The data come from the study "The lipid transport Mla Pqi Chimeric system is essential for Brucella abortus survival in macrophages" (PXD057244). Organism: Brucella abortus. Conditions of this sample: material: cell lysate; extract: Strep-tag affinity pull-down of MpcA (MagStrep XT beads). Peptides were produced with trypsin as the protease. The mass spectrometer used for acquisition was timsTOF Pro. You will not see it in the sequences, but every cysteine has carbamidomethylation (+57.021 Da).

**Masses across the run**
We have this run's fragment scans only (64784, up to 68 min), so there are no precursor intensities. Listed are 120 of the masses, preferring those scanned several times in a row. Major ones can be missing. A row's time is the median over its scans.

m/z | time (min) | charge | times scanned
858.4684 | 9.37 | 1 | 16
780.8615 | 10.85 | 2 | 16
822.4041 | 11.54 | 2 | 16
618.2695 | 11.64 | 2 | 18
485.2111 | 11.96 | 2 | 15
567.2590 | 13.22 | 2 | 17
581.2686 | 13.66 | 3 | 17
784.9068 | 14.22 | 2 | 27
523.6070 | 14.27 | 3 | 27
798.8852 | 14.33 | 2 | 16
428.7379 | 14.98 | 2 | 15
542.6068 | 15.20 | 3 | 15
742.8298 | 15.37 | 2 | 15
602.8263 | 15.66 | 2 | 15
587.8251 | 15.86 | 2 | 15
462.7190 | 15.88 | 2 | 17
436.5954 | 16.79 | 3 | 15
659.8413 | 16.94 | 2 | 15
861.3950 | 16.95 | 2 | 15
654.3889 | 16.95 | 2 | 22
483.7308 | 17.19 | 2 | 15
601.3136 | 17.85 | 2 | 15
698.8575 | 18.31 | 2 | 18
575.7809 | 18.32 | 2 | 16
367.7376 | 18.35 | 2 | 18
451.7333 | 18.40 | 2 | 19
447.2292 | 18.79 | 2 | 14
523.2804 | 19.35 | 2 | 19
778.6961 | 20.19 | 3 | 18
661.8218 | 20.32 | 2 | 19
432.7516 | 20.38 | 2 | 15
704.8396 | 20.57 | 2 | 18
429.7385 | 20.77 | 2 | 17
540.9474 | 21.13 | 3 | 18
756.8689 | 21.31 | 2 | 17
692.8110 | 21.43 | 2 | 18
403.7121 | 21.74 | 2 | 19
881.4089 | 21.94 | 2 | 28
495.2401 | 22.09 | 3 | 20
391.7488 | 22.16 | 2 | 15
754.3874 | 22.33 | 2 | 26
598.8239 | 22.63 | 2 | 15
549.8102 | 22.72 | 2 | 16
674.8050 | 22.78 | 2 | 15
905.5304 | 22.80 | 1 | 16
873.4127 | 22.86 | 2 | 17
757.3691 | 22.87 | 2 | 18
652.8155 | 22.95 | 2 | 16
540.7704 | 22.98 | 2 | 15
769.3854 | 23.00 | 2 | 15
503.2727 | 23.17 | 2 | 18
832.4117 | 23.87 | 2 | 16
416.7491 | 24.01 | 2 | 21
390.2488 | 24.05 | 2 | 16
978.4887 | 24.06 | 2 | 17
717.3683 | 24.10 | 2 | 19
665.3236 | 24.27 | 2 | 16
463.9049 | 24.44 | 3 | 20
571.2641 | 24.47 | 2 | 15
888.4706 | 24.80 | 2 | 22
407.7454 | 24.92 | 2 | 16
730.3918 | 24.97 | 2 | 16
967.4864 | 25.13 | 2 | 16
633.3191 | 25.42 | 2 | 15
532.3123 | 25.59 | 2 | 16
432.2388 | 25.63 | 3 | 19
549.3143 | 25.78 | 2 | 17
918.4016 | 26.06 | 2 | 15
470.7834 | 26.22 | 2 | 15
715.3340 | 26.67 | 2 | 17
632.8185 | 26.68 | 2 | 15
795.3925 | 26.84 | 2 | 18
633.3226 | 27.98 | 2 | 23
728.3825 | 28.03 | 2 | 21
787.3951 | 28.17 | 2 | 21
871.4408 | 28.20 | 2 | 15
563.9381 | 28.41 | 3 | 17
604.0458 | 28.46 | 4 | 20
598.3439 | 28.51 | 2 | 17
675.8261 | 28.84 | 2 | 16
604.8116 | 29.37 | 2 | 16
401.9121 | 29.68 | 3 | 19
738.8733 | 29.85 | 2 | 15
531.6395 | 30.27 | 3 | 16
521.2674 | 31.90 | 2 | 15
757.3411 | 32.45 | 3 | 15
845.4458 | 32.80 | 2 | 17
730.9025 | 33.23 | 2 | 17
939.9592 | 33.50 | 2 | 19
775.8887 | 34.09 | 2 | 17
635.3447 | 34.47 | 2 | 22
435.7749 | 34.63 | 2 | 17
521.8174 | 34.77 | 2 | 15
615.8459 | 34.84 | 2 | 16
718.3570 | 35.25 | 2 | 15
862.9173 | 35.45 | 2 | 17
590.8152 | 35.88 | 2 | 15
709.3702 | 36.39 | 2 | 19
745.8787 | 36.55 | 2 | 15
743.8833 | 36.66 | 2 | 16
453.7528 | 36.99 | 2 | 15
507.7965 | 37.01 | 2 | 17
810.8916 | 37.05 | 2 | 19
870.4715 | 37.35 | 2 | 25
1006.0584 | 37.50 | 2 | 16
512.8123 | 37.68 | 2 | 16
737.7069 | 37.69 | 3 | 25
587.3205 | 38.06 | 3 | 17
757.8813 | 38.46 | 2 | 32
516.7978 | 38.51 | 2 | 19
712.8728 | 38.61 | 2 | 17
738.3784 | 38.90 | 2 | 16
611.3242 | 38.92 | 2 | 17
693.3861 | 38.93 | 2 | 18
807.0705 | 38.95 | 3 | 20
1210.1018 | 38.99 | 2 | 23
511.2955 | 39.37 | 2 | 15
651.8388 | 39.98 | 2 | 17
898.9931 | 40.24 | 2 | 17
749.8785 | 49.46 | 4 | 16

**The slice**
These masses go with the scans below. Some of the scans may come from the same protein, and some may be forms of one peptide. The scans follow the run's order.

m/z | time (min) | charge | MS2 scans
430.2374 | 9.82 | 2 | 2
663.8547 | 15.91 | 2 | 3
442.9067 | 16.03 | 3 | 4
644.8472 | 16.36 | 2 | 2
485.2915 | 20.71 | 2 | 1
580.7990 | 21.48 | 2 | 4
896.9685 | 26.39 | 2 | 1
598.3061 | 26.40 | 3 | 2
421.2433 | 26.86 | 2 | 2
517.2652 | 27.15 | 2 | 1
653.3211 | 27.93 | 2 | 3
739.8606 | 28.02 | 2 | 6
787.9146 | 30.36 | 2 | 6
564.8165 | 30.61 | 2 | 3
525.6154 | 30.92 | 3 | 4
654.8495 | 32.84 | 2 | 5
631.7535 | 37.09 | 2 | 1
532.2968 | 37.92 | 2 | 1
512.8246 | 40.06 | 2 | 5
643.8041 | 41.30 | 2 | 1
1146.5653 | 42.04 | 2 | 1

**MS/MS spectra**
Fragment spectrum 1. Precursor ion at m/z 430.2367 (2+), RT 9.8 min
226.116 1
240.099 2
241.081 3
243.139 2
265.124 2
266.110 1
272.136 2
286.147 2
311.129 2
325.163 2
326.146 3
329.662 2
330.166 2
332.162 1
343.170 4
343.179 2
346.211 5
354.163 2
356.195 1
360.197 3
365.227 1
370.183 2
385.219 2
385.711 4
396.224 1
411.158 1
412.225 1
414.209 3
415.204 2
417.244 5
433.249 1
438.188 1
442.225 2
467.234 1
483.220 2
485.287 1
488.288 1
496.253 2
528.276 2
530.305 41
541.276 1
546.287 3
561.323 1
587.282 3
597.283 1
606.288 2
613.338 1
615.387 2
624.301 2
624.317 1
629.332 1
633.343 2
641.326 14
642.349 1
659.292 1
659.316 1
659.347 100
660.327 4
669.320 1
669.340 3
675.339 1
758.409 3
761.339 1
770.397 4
Call: TVEVAGQR, almost certain
Source protein: Cell cycle response regulator CtrA (ctrA, Q9ZHS1)
Assignments: 659.347 is y6, 530.305 is y5, 343.170 is y3-NH3, 758.409 is y7, 360.197 is y3, 414.209 is y4-NH3, 330.166 is b3, 356.195 is int VAGQ
Looks chimeric with: AQLEAAGAK, 2+, precursor 429.74. Ions: 346.211 is y4, 417.244 is y5, 546.287 is y6, 641.326 is b7

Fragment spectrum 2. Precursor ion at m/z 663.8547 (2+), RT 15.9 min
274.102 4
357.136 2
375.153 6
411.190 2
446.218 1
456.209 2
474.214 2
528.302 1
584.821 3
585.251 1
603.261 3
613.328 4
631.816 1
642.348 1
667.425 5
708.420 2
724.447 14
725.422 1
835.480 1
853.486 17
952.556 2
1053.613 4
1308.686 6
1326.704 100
Call: TGDTVEGPIRGPK, almost certain
Source protein: Transcription termination factor Rho (rho, Q57AJ4)
Assignments: 1326.704 is precursor, 853.486 is y8, 724.447 is y7, 375.153 is b4, 667.425 is y6, 1053.613 is y10, 274.102 is b3, 613.328 is y12++, 584.821 is y11++, 603.261 is b6, 357.136 is b4-H2O, 474.214 is b5, 456.209 is b5-H2O, 952.556 is y9, 585.251 is b6-H2O, 835.480 is y8-H2O

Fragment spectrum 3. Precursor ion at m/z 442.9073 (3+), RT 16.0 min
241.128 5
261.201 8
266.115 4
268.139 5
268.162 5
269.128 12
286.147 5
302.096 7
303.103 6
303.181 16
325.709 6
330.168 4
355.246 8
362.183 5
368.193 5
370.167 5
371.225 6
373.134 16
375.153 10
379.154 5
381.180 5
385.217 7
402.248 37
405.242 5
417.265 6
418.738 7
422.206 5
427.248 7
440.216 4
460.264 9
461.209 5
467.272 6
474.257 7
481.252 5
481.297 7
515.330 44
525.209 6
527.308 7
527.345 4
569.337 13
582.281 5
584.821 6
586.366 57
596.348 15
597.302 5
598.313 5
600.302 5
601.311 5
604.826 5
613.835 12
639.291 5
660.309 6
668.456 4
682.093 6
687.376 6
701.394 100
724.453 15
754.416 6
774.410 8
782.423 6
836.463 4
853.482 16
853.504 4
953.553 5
The same neutral mass as scan 2, in a different charge state and at about the same time. Recurring here: that scan's b4, y7, y8 and y11++.
Call: TGDTVEGPIRGPK, highly likely
Source protein: Transcription termination factor Rho (rho, Q57AJ4)
Assignments: 853.482 is y8, 724.453 is y7, 375.153 is b4, 427.248 is y8++, 527.308 is y10++, 418.738 is y8-NH3++, 584.821 is y11++, 325.709 is y6-NH3++, 582.281 is b12-NH3++, 604.826 is y12-NH3++, 836.463 is y8-NH3

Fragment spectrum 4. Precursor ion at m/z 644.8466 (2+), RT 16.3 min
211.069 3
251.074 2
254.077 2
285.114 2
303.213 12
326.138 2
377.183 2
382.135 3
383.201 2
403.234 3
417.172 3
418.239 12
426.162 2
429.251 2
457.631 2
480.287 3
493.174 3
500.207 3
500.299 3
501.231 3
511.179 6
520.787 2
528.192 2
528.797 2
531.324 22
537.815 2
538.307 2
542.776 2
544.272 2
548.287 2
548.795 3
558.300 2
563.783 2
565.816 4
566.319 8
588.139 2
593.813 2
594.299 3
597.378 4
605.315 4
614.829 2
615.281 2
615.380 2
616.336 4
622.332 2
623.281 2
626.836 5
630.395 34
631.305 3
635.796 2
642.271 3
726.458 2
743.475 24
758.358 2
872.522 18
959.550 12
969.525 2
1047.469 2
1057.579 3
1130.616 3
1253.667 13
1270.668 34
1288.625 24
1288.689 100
Call: GTGNSEIVLDRK, almost certain
Source protein: Transcription termination factor Rho (rho, Q57AJ4)
Assignments: 1288.689 is precursor, 630.395 is y5, 743.475 is y6, 531.324 is y4, 872.522 is y7, 959.550 is y8, 303.213 is y2, 418.239 is y3, 565.816 is y10++, 616.336 is y11++, 642.271 is b7-NH3, 1130.616 is y10, 417.172 is b5, 726.458 is y6-NH3, 758.358 is b8

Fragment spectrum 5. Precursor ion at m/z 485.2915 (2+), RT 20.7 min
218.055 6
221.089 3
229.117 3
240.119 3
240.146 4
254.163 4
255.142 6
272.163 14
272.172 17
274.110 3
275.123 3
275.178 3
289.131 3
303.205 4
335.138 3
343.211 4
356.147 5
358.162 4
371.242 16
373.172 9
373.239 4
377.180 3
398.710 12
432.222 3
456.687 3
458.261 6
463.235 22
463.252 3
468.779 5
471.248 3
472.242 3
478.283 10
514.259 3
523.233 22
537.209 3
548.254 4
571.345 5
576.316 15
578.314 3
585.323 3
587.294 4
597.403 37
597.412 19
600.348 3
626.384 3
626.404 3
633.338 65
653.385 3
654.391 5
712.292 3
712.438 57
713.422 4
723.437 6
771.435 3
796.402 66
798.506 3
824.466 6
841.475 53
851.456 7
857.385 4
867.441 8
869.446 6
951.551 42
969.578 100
Call: KEDLLVPR, almost certain
Source protein: Transcription termination factor Rho (rho, Q57AJ4)
Assignments: 969.578 is precursor, 712.438 is y6, 841.475 is y7, 597.412 is y5, 272.172 is y2, 371.242 is y3, 373.172 is b3, 255.142 is y2-NH3, 824.466 is y7-NH3, 356.147 is b3-NH3, 254.163 is y2-H2O, 358.162 is int EDL, 471.248 is int EDLL
Looks chimeric with: TAYGICGVK, 2+, precursor 484.75. Ions: 303.205 is y3, 463.235 is y4, 576.316 is y5, 633.338 is y6, 796.402 is y7, 867.441 is y8

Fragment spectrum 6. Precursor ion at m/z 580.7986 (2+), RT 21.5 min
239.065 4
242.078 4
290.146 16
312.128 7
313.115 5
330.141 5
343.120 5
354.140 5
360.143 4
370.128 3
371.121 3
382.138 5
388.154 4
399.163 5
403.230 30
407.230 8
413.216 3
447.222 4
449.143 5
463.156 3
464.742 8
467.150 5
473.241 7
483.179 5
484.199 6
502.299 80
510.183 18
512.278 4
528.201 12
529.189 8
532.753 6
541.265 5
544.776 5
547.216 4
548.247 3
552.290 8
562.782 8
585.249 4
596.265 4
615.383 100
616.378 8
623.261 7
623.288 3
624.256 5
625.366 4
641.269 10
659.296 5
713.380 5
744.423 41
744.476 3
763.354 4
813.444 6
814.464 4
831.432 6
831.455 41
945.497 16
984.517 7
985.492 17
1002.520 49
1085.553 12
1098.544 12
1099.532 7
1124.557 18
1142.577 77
Relative to scan 4, this peptide measures about 128.10 Da lighter. Moved by the same mass: scan 4's y3 to 290.146 (y2 here), y4 to 403.230 (y3 here), y5 to 502.299 (y4 here), y6 to 615.383 (y5 here), y7 to 744.423 (y6 here).
Call: GTGNSEIVLDR, almost certain
Source protein: Transcription termination factor Rho (rho, Q57AJ4)
Assignments: 615.383 is y5, 502.299 is y4, 1002.520 is y9, 831.455 is y7, 744.423 is y6, 403.230 is y3, 985.492 is y9-NH3, 945.497 is y8, 290.146 is y2, 1085.553 is y10-H2O, 528.201 is b6-H2O, 552.290 is y10++, 407.230 is y7-H2O++, 529.189 is b6-NH3, 464.742 is y8-NH3++, 312.128 is b4-H2O, 984.517 is y9-H2O, 813.444 is y7-H2O, 399.163 is b5-H2O, 330.141 is b4, 659.296 is b7, 313.115 is b4-NH3

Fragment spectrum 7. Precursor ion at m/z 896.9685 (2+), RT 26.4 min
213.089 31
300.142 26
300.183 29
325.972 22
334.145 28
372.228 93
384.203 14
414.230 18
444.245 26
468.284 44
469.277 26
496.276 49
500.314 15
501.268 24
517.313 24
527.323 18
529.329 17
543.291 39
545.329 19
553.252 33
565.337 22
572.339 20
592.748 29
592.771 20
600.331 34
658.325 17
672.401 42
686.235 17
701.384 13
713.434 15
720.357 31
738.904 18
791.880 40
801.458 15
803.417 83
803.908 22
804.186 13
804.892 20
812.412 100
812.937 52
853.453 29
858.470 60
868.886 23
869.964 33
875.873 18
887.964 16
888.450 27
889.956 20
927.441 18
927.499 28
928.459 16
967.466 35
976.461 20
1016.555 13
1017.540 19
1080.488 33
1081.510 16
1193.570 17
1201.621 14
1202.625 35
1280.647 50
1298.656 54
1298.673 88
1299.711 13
Call: SVKGEVISSTFDEPAAR, highly likely
Source protein: Transcription termination factor Rho (rho, Q57AJ4)
Assignments: 372.228 is b4, 543.291 is y5, 600.331 is b6, 1080.488 is y10, 853.453 is y16++, 888.450 is precursor-NH3++, 444.245 is b9++, 501.268 is b5, 803.908 is y15++, 572.339 is a6, 658.325 is y6, 1193.570 is y11, 887.964 is precursor-H2O++
Looks chimeric with: GLPDIPGQSAADATKPAGK, 2+, precursor 897.47. Ions: 496.276 is b5, 672.401 is y7, 858.470 is y9, 1201.621 is y13, 1298.673 is y14

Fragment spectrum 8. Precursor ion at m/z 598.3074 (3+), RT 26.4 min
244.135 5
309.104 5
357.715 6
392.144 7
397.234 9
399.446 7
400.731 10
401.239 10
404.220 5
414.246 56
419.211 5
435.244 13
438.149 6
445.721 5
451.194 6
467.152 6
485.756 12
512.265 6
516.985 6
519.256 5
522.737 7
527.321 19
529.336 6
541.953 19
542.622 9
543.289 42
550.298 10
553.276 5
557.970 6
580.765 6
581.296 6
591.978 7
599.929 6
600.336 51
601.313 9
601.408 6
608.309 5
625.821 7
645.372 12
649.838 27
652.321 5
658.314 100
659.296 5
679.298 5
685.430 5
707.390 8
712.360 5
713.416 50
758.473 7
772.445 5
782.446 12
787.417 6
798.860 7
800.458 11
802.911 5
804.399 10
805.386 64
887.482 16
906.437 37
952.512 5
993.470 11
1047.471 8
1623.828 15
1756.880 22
The same neutral mass as scan 7, at another charge and at about the same time. Recurring here: that scan's b6, y5 and y6.
Call: SVKGEVISSTFDEPAAR, almost certain
Source protein: Transcription termination factor Rho (rho, Q57AJ4)
Assignments: 658.314 is y6, 805.386 is y7, 414.246 is y4, 600.336 is b6, 713.416 is b7, 543.289 is y5, 906.437 is y8, 887.482 is b9, 435.244 is b9-H2O++, 782.446 is b8-H2O, 485.756 is b10-H2O++, 800.458 is b8, 993.470 is y9, 400.731 is b8++, 392.144 is int FDE, 625.821 is b12++, 685.430 is a7

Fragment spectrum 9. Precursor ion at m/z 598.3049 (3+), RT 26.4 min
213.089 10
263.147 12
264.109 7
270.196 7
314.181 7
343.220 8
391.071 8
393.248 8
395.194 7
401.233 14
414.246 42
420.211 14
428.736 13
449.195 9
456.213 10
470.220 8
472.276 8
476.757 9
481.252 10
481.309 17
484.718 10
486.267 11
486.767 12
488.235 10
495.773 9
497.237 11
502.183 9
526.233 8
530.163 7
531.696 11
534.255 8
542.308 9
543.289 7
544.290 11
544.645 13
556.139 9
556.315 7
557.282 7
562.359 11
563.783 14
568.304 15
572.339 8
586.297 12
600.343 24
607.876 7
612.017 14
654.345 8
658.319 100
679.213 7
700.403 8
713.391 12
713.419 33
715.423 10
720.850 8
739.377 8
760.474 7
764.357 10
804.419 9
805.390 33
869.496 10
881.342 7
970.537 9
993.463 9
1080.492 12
The same precursor as scan 8 and at about the same time. Shared peaks include that scan's b6, b7, y4, y5, y6, y7 and y9.
Call: SVKGEVISSTFDEPAAR, highly likely
Source protein: Transcription termination factor Rho (rho, Q57AJ4)
Assignments: 658.319 is y6, 414.246 is y4, 805.390 is y7, 713.419 is b7, 600.343 is b6, 568.304 is b11++, 263.147 is y5-H2O++, 1080.492 is y10, 497.237 is y9++, 488.235 is y9-H2O++, 970.537 is b10-H2O, 993.463 is y9, 572.339 is a6, 543.289 is y5

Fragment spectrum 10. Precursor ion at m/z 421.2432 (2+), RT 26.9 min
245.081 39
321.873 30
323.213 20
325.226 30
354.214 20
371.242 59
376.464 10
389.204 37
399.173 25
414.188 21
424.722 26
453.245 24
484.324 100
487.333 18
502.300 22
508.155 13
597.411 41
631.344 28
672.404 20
Relative to scan 5, the neutral mass is about 128.10 Da lighter. Recurring here: that scan's y3 and y5. Shifted by that mass: that scan's b3 to 245.081 (b2 here).
Call: EDLLVPR, almost certain
Source protein: Transcription termination factor Rho (rho, Q57AJ4)
Assignments: 484.324 is y4, 371.242 is y3, 597.411 is y5, 245.081 is b2, 354.214 is y3-NH3

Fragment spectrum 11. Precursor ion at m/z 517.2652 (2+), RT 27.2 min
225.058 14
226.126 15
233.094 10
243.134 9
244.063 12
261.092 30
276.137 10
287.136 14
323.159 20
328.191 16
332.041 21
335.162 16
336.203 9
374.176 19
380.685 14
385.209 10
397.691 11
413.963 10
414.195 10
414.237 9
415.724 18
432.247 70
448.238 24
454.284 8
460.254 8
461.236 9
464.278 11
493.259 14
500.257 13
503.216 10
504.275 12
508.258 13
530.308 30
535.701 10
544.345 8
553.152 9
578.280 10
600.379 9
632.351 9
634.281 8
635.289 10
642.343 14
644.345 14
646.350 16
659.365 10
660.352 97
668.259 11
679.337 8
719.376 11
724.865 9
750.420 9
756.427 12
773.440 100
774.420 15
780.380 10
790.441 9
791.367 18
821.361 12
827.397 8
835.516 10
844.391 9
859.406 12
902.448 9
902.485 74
Call: MELEVPTSK, almost certain
Source protein: Transcription termination factor Rho (rho, Q57AJ4)
Assignments: 773.440 is y7, 660.352 is y6, 902.485 is y8, 432.247 is y4, 261.092 is b2, 374.176 is b3, 642.343 is y6-H2O, 508.258 is precursor-H2O++, 756.427 is y7-NH3, 503.216 is b4, 385.209 is int VPTS, 233.094 is a2, 414.237 is y4-H2O, 243.134 is int EL

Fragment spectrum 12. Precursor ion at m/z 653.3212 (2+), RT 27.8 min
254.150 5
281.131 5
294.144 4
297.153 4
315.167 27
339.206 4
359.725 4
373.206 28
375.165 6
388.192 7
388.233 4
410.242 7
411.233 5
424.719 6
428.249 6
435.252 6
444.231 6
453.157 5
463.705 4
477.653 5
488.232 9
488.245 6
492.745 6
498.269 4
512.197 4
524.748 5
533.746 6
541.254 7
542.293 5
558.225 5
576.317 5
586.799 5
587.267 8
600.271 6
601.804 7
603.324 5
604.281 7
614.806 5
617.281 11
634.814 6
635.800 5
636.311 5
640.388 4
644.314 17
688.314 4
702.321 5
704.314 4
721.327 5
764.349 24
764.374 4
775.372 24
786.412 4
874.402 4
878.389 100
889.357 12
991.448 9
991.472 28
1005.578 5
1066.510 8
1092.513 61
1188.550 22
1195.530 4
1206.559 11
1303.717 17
Call: VNTINFEDPEK, almost certain
Source protein: Transcription termination factor Rho (rho, Q57AJ4)
Assignments: 878.389 is y7, 1092.513 is y9, 991.472 is y8, 373.206 is y3, 315.167 is b3, 764.349 is y6, 1188.550 is y10-H2O, 644.314 is precursor-H2O++, 1206.559 is y10, 617.281 is y5, 488.232 is y4, 410.242 is b4-H2O, 428.249 is b4, 542.293 is b5, 297.153 is b3-H2O

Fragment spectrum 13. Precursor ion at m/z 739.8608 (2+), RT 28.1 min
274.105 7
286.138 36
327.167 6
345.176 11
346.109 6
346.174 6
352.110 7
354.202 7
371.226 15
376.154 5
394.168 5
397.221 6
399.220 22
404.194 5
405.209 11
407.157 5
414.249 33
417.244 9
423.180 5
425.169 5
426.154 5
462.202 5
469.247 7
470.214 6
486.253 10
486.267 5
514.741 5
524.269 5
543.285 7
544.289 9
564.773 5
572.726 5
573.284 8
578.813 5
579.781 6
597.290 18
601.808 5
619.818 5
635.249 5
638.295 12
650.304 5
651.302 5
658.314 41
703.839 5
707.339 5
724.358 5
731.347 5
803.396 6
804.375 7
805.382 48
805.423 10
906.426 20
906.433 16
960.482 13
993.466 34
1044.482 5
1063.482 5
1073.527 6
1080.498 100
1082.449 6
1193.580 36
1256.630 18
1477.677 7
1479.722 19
Relative to scan 9, this peptide measures about 314.19 Da lighter. Shared peaks include scan 9's y4, y5, y6, y7, y9 and y10.
Call: GEVISSTFDEPAAR, almost certain
Source protein: Transcription termination factor Rho (rho, Q57AJ4)
Assignments: 1080.498 is y10, 805.382 is y7, 658.314 is y6, 1193.580 is y11, 286.138 is b3, 993.466 is y9, 414.249 is y4, 399.220 is b4, 597.290 is y11++, 906.433 is y8, 371.226 is a4, 486.253 is b5, 573.284 is b6, 543.285 is y5, 803.396 is b8-H2O, 397.221 is y4-NH3, 1063.482 is y10-NH3, 731.347 is precursor-NH3++

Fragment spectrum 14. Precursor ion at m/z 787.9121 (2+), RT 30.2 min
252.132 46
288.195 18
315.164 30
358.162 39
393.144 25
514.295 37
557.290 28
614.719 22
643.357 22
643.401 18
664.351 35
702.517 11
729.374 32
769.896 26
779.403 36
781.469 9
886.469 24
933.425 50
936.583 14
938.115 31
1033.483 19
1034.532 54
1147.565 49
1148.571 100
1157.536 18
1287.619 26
Call: VNTINFEDPEKIR, highly likely
Source protein: Transcription termination factor Rho (rho, Q57AJ4)
Assignments: 933.425 is b8, 1147.565 is y9, 779.403 is precursor-NH3++, 729.374 is y12-H2O++, 315.164 is b3, 1287.619 is b11

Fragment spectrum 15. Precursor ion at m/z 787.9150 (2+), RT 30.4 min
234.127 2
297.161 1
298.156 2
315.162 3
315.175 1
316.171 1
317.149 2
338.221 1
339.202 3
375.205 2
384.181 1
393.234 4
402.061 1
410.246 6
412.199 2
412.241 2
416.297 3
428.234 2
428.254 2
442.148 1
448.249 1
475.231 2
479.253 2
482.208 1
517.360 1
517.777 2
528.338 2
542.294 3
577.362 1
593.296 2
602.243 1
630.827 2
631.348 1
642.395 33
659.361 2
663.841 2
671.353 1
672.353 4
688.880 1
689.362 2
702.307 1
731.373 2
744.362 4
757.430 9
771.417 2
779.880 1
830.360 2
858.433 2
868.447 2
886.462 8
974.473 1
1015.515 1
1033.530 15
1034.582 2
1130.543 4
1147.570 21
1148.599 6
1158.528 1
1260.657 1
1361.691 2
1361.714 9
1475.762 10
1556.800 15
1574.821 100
Compared with scan 12, this peptide measures about 269.19 Da heavier. The peaks in common include scan 12's b3, b4 and b5. Moved by the same mass: scan 12's y3 to 642.395 (y5 here), y4 to 757.430 (y6 here), y5 to 886.462 (y7 here), y6 to 1033.530 (y8 here), y7 to 1147.570 (y9 here).
Call: VNTINFEDPEKIR, almost certain
Source protein: Transcription termination factor Rho (rho, Q57AJ4)
Assignments: 1574.821 is precursor, 642.395 is y5, 1147.570 is y9, 1033.530 is y8, 1475.762 is y12, 757.430 is y6, 1361.714 is y11, 886.462 is y7, 410.246 is b4-H2O, 672.353 is y11-H2O++, 1130.543 is y9-NH3, 315.162 is b3, 416.297 is y3, 542.294 is b5, 868.447 is y7-H2O, 630.827 is y10++, 375.205 is int INF, 428.254 is b4, 689.362 is b6, 1015.515 is y8-H2O, 1260.657 is y10, 671.353 is b6-H2O, 297.161 is b3-H2O

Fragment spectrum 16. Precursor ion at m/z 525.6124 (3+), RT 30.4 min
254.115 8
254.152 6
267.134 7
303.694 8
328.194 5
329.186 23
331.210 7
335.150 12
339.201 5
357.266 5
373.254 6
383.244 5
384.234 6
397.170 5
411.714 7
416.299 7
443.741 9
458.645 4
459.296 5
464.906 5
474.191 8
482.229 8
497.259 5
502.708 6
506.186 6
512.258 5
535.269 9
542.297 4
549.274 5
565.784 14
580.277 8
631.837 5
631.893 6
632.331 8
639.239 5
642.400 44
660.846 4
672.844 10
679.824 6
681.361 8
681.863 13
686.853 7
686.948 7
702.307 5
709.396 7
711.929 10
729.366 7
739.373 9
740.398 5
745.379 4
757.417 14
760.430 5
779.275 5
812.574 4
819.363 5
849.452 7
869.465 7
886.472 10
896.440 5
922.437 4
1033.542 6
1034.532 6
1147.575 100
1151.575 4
Same neutral mass as scan 15, at another charge and at about the same time. Recurring here: scan 15's b5, y3, y5, y6, y7, y8 and y9.
Call: VNTINFEDPEKIR, almost certain
Source protein: Transcription termination factor Rho (rho, Q57AJ4)
Assignments: 1147.575 is y9, 642.400 is y5, 329.186 is int NTI, 565.784 is y9-NH3++, 757.417 is y6, 886.472 is y7, 672.844 is y11-NH3++, 443.741 is y7++, 681.361 is y11++, 416.299 is y3, 729.366 is y12-H2O++, 1033.542 is y8, 740.398 is y6-NH3, 542.297 is b5

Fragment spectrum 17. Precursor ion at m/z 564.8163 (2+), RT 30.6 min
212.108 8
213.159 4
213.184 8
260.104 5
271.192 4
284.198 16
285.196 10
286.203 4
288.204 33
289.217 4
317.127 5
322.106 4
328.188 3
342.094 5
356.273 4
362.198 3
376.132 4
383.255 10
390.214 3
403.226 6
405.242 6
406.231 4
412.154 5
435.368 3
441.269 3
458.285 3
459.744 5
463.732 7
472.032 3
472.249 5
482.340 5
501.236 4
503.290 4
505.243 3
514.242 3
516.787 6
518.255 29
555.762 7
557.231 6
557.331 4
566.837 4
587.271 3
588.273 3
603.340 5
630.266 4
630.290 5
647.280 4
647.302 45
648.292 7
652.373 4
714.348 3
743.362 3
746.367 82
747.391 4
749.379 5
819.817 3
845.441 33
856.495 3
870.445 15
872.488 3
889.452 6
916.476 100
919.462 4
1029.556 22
Call: VIAINGEVGEK, highly likely
Source protein: Dihydrolipoamide acetyltransferase component of pyruvate dehydrogenase complex (BruAb2_0698, Q577S9)
Assignments: 916.476 is y9, 845.441 is y8, 1029.556 is y10, 284.198 is b3, 213.159 is b2, 714.348 is y7-H2O

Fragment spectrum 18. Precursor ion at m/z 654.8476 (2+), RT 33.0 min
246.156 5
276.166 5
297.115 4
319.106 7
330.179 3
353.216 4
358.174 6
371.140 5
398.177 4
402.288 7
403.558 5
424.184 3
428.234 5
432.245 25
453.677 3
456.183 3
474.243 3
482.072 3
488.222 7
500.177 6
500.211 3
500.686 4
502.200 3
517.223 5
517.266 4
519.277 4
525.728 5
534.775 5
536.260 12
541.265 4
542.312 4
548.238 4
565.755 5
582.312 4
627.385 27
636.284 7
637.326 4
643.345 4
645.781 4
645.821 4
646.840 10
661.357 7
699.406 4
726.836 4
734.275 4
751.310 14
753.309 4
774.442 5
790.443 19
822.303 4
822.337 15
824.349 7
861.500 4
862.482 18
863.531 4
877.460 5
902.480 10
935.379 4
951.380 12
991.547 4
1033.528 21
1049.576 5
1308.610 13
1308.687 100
Relative to scan 11, this peptide measures about 275.16 Da heavier. Shared peaks include scan 11's y4 and y8. Shifted by that mass: that scan's b2 to 536.260 (b4 here).
Call: FKMELEVPTSK, highly likely
Source protein: Transcription termination factor Rho (rho, Q57AJ4)
Assignments: 1308.687 is precursor, 432.245 is y4, 1033.528 is y9, 536.260 is b4, 902.480 is y8, 877.460 is b7, 276.166 is b2, 517.266 is y9++

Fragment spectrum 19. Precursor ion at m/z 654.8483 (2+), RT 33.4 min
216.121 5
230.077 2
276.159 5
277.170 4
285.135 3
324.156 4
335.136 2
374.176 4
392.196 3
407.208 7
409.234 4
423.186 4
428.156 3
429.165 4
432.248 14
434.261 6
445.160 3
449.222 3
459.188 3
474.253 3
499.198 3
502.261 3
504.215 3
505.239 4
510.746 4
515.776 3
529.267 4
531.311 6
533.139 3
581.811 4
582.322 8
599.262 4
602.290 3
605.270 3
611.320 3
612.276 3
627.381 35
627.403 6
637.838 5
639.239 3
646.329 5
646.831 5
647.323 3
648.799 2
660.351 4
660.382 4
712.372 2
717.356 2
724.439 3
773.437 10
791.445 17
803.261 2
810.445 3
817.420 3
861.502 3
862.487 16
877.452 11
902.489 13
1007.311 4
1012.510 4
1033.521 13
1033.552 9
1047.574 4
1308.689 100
The same precursor as scan 18 and at about the same time. Shared peaks include scan 18's b7, y4, y8 and y9.
Call: FKMELEVPTSK, almost certain
Source protein: Transcription termination factor Rho (rho, Q57AJ4)
Assignments: 1308.689 is precursor, 432.248 is y4, 902.489 is y8, 1033.521 is y9, 877.452 is b7, 773.437 is y7, 407.208 is b3, 531.311 is y5, 646.831 is precursor-NH3++ M+1, 646.329 is precursor-NH3++, 660.351 is y6, 529.267 is b9-H2O++

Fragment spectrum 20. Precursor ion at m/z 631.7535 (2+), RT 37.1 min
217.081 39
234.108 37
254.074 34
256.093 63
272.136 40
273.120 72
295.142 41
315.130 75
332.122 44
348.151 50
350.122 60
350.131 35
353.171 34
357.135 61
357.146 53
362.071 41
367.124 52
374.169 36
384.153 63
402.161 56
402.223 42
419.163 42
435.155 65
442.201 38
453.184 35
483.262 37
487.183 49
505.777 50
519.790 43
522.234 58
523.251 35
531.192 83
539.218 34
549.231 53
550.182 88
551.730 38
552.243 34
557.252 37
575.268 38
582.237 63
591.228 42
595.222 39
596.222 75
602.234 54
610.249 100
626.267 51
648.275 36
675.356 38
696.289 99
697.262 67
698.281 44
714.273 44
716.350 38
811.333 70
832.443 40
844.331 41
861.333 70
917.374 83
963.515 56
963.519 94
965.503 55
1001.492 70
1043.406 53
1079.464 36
Call: SNAEFFDSMNT, almost certain
Source protein: Transcription termination factor Rho (rho, Q57AJ4)
Assignments: 696.289 is b6, 550.182 is y5-NH3, 315.130 is int NAE, 273.120 is b3, 811.333 is b7, 861.333 is y7, 697.262 is y6-NH3, 435.155 is y4-NH3, 256.093 is b3-NH3, 384.153 is b4-H2O, 402.161 is b4, 549.231 is b5, 1043.406 is y9-H2O, 714.273 is y6, 844.331 is y7-NH3, 217.081 is y2-NH3, 234.108 is y2, 374.169 is a4

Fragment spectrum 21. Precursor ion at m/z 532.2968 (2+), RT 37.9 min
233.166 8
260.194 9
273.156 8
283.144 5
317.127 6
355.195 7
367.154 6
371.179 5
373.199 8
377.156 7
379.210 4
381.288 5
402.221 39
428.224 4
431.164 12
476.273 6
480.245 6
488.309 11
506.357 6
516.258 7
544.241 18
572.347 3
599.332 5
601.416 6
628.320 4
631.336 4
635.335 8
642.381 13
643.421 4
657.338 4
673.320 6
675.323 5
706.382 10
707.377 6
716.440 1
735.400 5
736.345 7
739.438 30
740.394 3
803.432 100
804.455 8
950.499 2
Call: IFPAM(+15.99)DILK, almost certain
Source protein: Transcription termination factor Rho (rho, Q57AJ4)
Assignments: 803.432 is y7, 402.221 is y7++, 739.438 is y7-CH4SO, 544.241 is int PAM(+15.99)DI, 642.381 is y6-CH4SO, 488.309 is y4, 706.382 is y6, 260.194 is y2, 635.335 is y5, 233.166 is a2, 740.394 is b7-CH4SO, 950.499 is y8

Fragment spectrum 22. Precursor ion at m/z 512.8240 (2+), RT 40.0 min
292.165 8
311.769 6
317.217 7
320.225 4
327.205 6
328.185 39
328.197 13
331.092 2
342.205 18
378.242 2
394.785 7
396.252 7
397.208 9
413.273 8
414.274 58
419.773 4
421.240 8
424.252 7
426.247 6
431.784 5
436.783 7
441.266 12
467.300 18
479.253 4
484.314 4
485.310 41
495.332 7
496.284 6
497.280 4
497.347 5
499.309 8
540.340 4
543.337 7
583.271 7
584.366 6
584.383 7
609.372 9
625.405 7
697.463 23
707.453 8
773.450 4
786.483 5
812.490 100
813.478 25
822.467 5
Call: VIDLVAPLGK, almost certain
Source protein: Transcription termination factor Rho (rho, Q57AJ4)
Assignments: 812.490 is y8, 414.274 is y4, 485.310 is y5, 328.185 is b3, 697.463 is y7, 342.205 is int IDL, 441.266 is b4, 413.273 is a4, 317.217 is y3, 584.383 is y6, 540.340 is b5

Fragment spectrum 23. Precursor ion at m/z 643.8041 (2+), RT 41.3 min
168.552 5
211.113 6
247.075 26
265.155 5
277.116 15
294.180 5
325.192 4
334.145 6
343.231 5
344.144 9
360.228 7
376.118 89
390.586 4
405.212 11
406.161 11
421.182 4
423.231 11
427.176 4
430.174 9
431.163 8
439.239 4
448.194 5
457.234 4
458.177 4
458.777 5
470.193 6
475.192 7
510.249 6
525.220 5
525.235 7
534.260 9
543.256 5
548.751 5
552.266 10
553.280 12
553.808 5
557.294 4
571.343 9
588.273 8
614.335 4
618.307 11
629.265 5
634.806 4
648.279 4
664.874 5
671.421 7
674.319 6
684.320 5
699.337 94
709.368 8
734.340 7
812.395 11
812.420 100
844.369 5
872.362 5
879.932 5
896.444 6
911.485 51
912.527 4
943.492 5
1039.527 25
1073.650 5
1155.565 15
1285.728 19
Call: MDEVIFEEFK, almost certain
Source protein: Transcription termination factor Rho (rho, Q57AJ4)
Assignments: 812.420 is y6, 699.337 is y5, 376.118 is b3, 911.485 is y7, 247.075 is b2, 1155.565 is y9, 277.116 is int FE, 423.231 is y3, 405.212 is y3-H2O, 406.161 is int FEE, 552.266 is y4, 534.260 is y4-H2O, 344.144 is int DEV, 588.273 is b5, 360.228 is int VIF, 475.192 is b4, 294.180 is y2, 634.806 is precursor-H2O++

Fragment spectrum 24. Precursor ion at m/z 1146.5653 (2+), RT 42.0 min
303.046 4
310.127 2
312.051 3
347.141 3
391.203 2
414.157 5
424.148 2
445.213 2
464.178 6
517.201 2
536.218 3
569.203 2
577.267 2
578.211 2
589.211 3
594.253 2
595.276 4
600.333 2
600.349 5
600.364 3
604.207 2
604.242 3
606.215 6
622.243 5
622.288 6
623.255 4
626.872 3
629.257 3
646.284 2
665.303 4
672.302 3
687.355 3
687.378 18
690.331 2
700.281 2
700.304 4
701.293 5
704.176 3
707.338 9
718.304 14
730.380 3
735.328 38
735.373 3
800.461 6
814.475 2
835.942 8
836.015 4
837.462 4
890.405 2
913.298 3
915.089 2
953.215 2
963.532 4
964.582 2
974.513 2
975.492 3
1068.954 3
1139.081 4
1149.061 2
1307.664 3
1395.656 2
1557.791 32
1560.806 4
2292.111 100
Call: SADANYLPGPDDIYISPSQLR, highly likely
Source protein: Transcription termination factor Rho (rho, Q57AJ4)
Assignments: 2292.111 is precursor, 735.328 is b7, 1557.791 is y14, 687.378 is y6, 718.304 is b7-NH3, 707.338 is a7, 835.942 is y15++, 800.461 is y7, 464.178 is int DANY, 600.349 is y5, 622.243 is b6, 595.276 is int PGPDDI, 963.532 is y8, 604.242 is b6-H2O, 974.513 is y17++, 594.253 is a6

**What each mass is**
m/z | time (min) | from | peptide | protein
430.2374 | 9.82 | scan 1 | TVEVAGQR | ctrA
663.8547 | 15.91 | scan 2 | TGDTVEGPIRGPK | rho
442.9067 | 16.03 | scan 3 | TGDTVEGPIRGPK | rho
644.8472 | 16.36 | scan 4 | GTGNSEIVLDRK | rho
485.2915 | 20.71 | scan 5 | KEDLLVPR | rho
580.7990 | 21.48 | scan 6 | GTGNSEIVLDR | rho
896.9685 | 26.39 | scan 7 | SVKGEVISSTFDEPAAR | rho
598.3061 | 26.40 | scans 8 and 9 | SVKGEVISSTFDEPAAR | rho
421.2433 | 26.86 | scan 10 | EDLLVPR | rho
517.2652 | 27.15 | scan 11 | MELEVPTSK | rho
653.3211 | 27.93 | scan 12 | VNTINFEDPEK | rho
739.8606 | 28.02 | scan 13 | GEVISSTFDEPAAR | rho
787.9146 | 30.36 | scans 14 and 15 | VNTINFEDPEKIR | rho
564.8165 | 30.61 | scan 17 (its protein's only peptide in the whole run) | VIAINGEVGEK | Dihydrolipoamide acetyltransferase component of pyruvate dehydrogenase complex (Q577S9) (rests on one peptide)
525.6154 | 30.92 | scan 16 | VNTINFEDPEKIR | rho
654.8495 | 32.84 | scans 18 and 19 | FKMELEVPTSK | rho
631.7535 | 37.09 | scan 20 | SNAEFFDSMNT | rho
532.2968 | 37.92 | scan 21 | IFPAM(+15.99)DILK | rho
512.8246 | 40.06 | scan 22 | VIDLVAPLGK | rho
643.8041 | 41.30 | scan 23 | MDEVIFEEFK | rho
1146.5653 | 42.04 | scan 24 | SADANYLPGPDDIYISPSQLR | rho

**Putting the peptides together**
- Scans 2, 3, 4, 5, 6, 7, 8, 9, 10, 11, 12, 13, 14, 15, 16, 18, 19, 20, 21, 22, 23 and 24: 16 peptides of Transcription termination factor Rho (rho, Q57AJ4). These scans cover residues 70-90, 96-108, 119-131, 148-158, 164-173, 225-241, 330-351, 357-365, 370-377 and 411-421 of its 421 residues.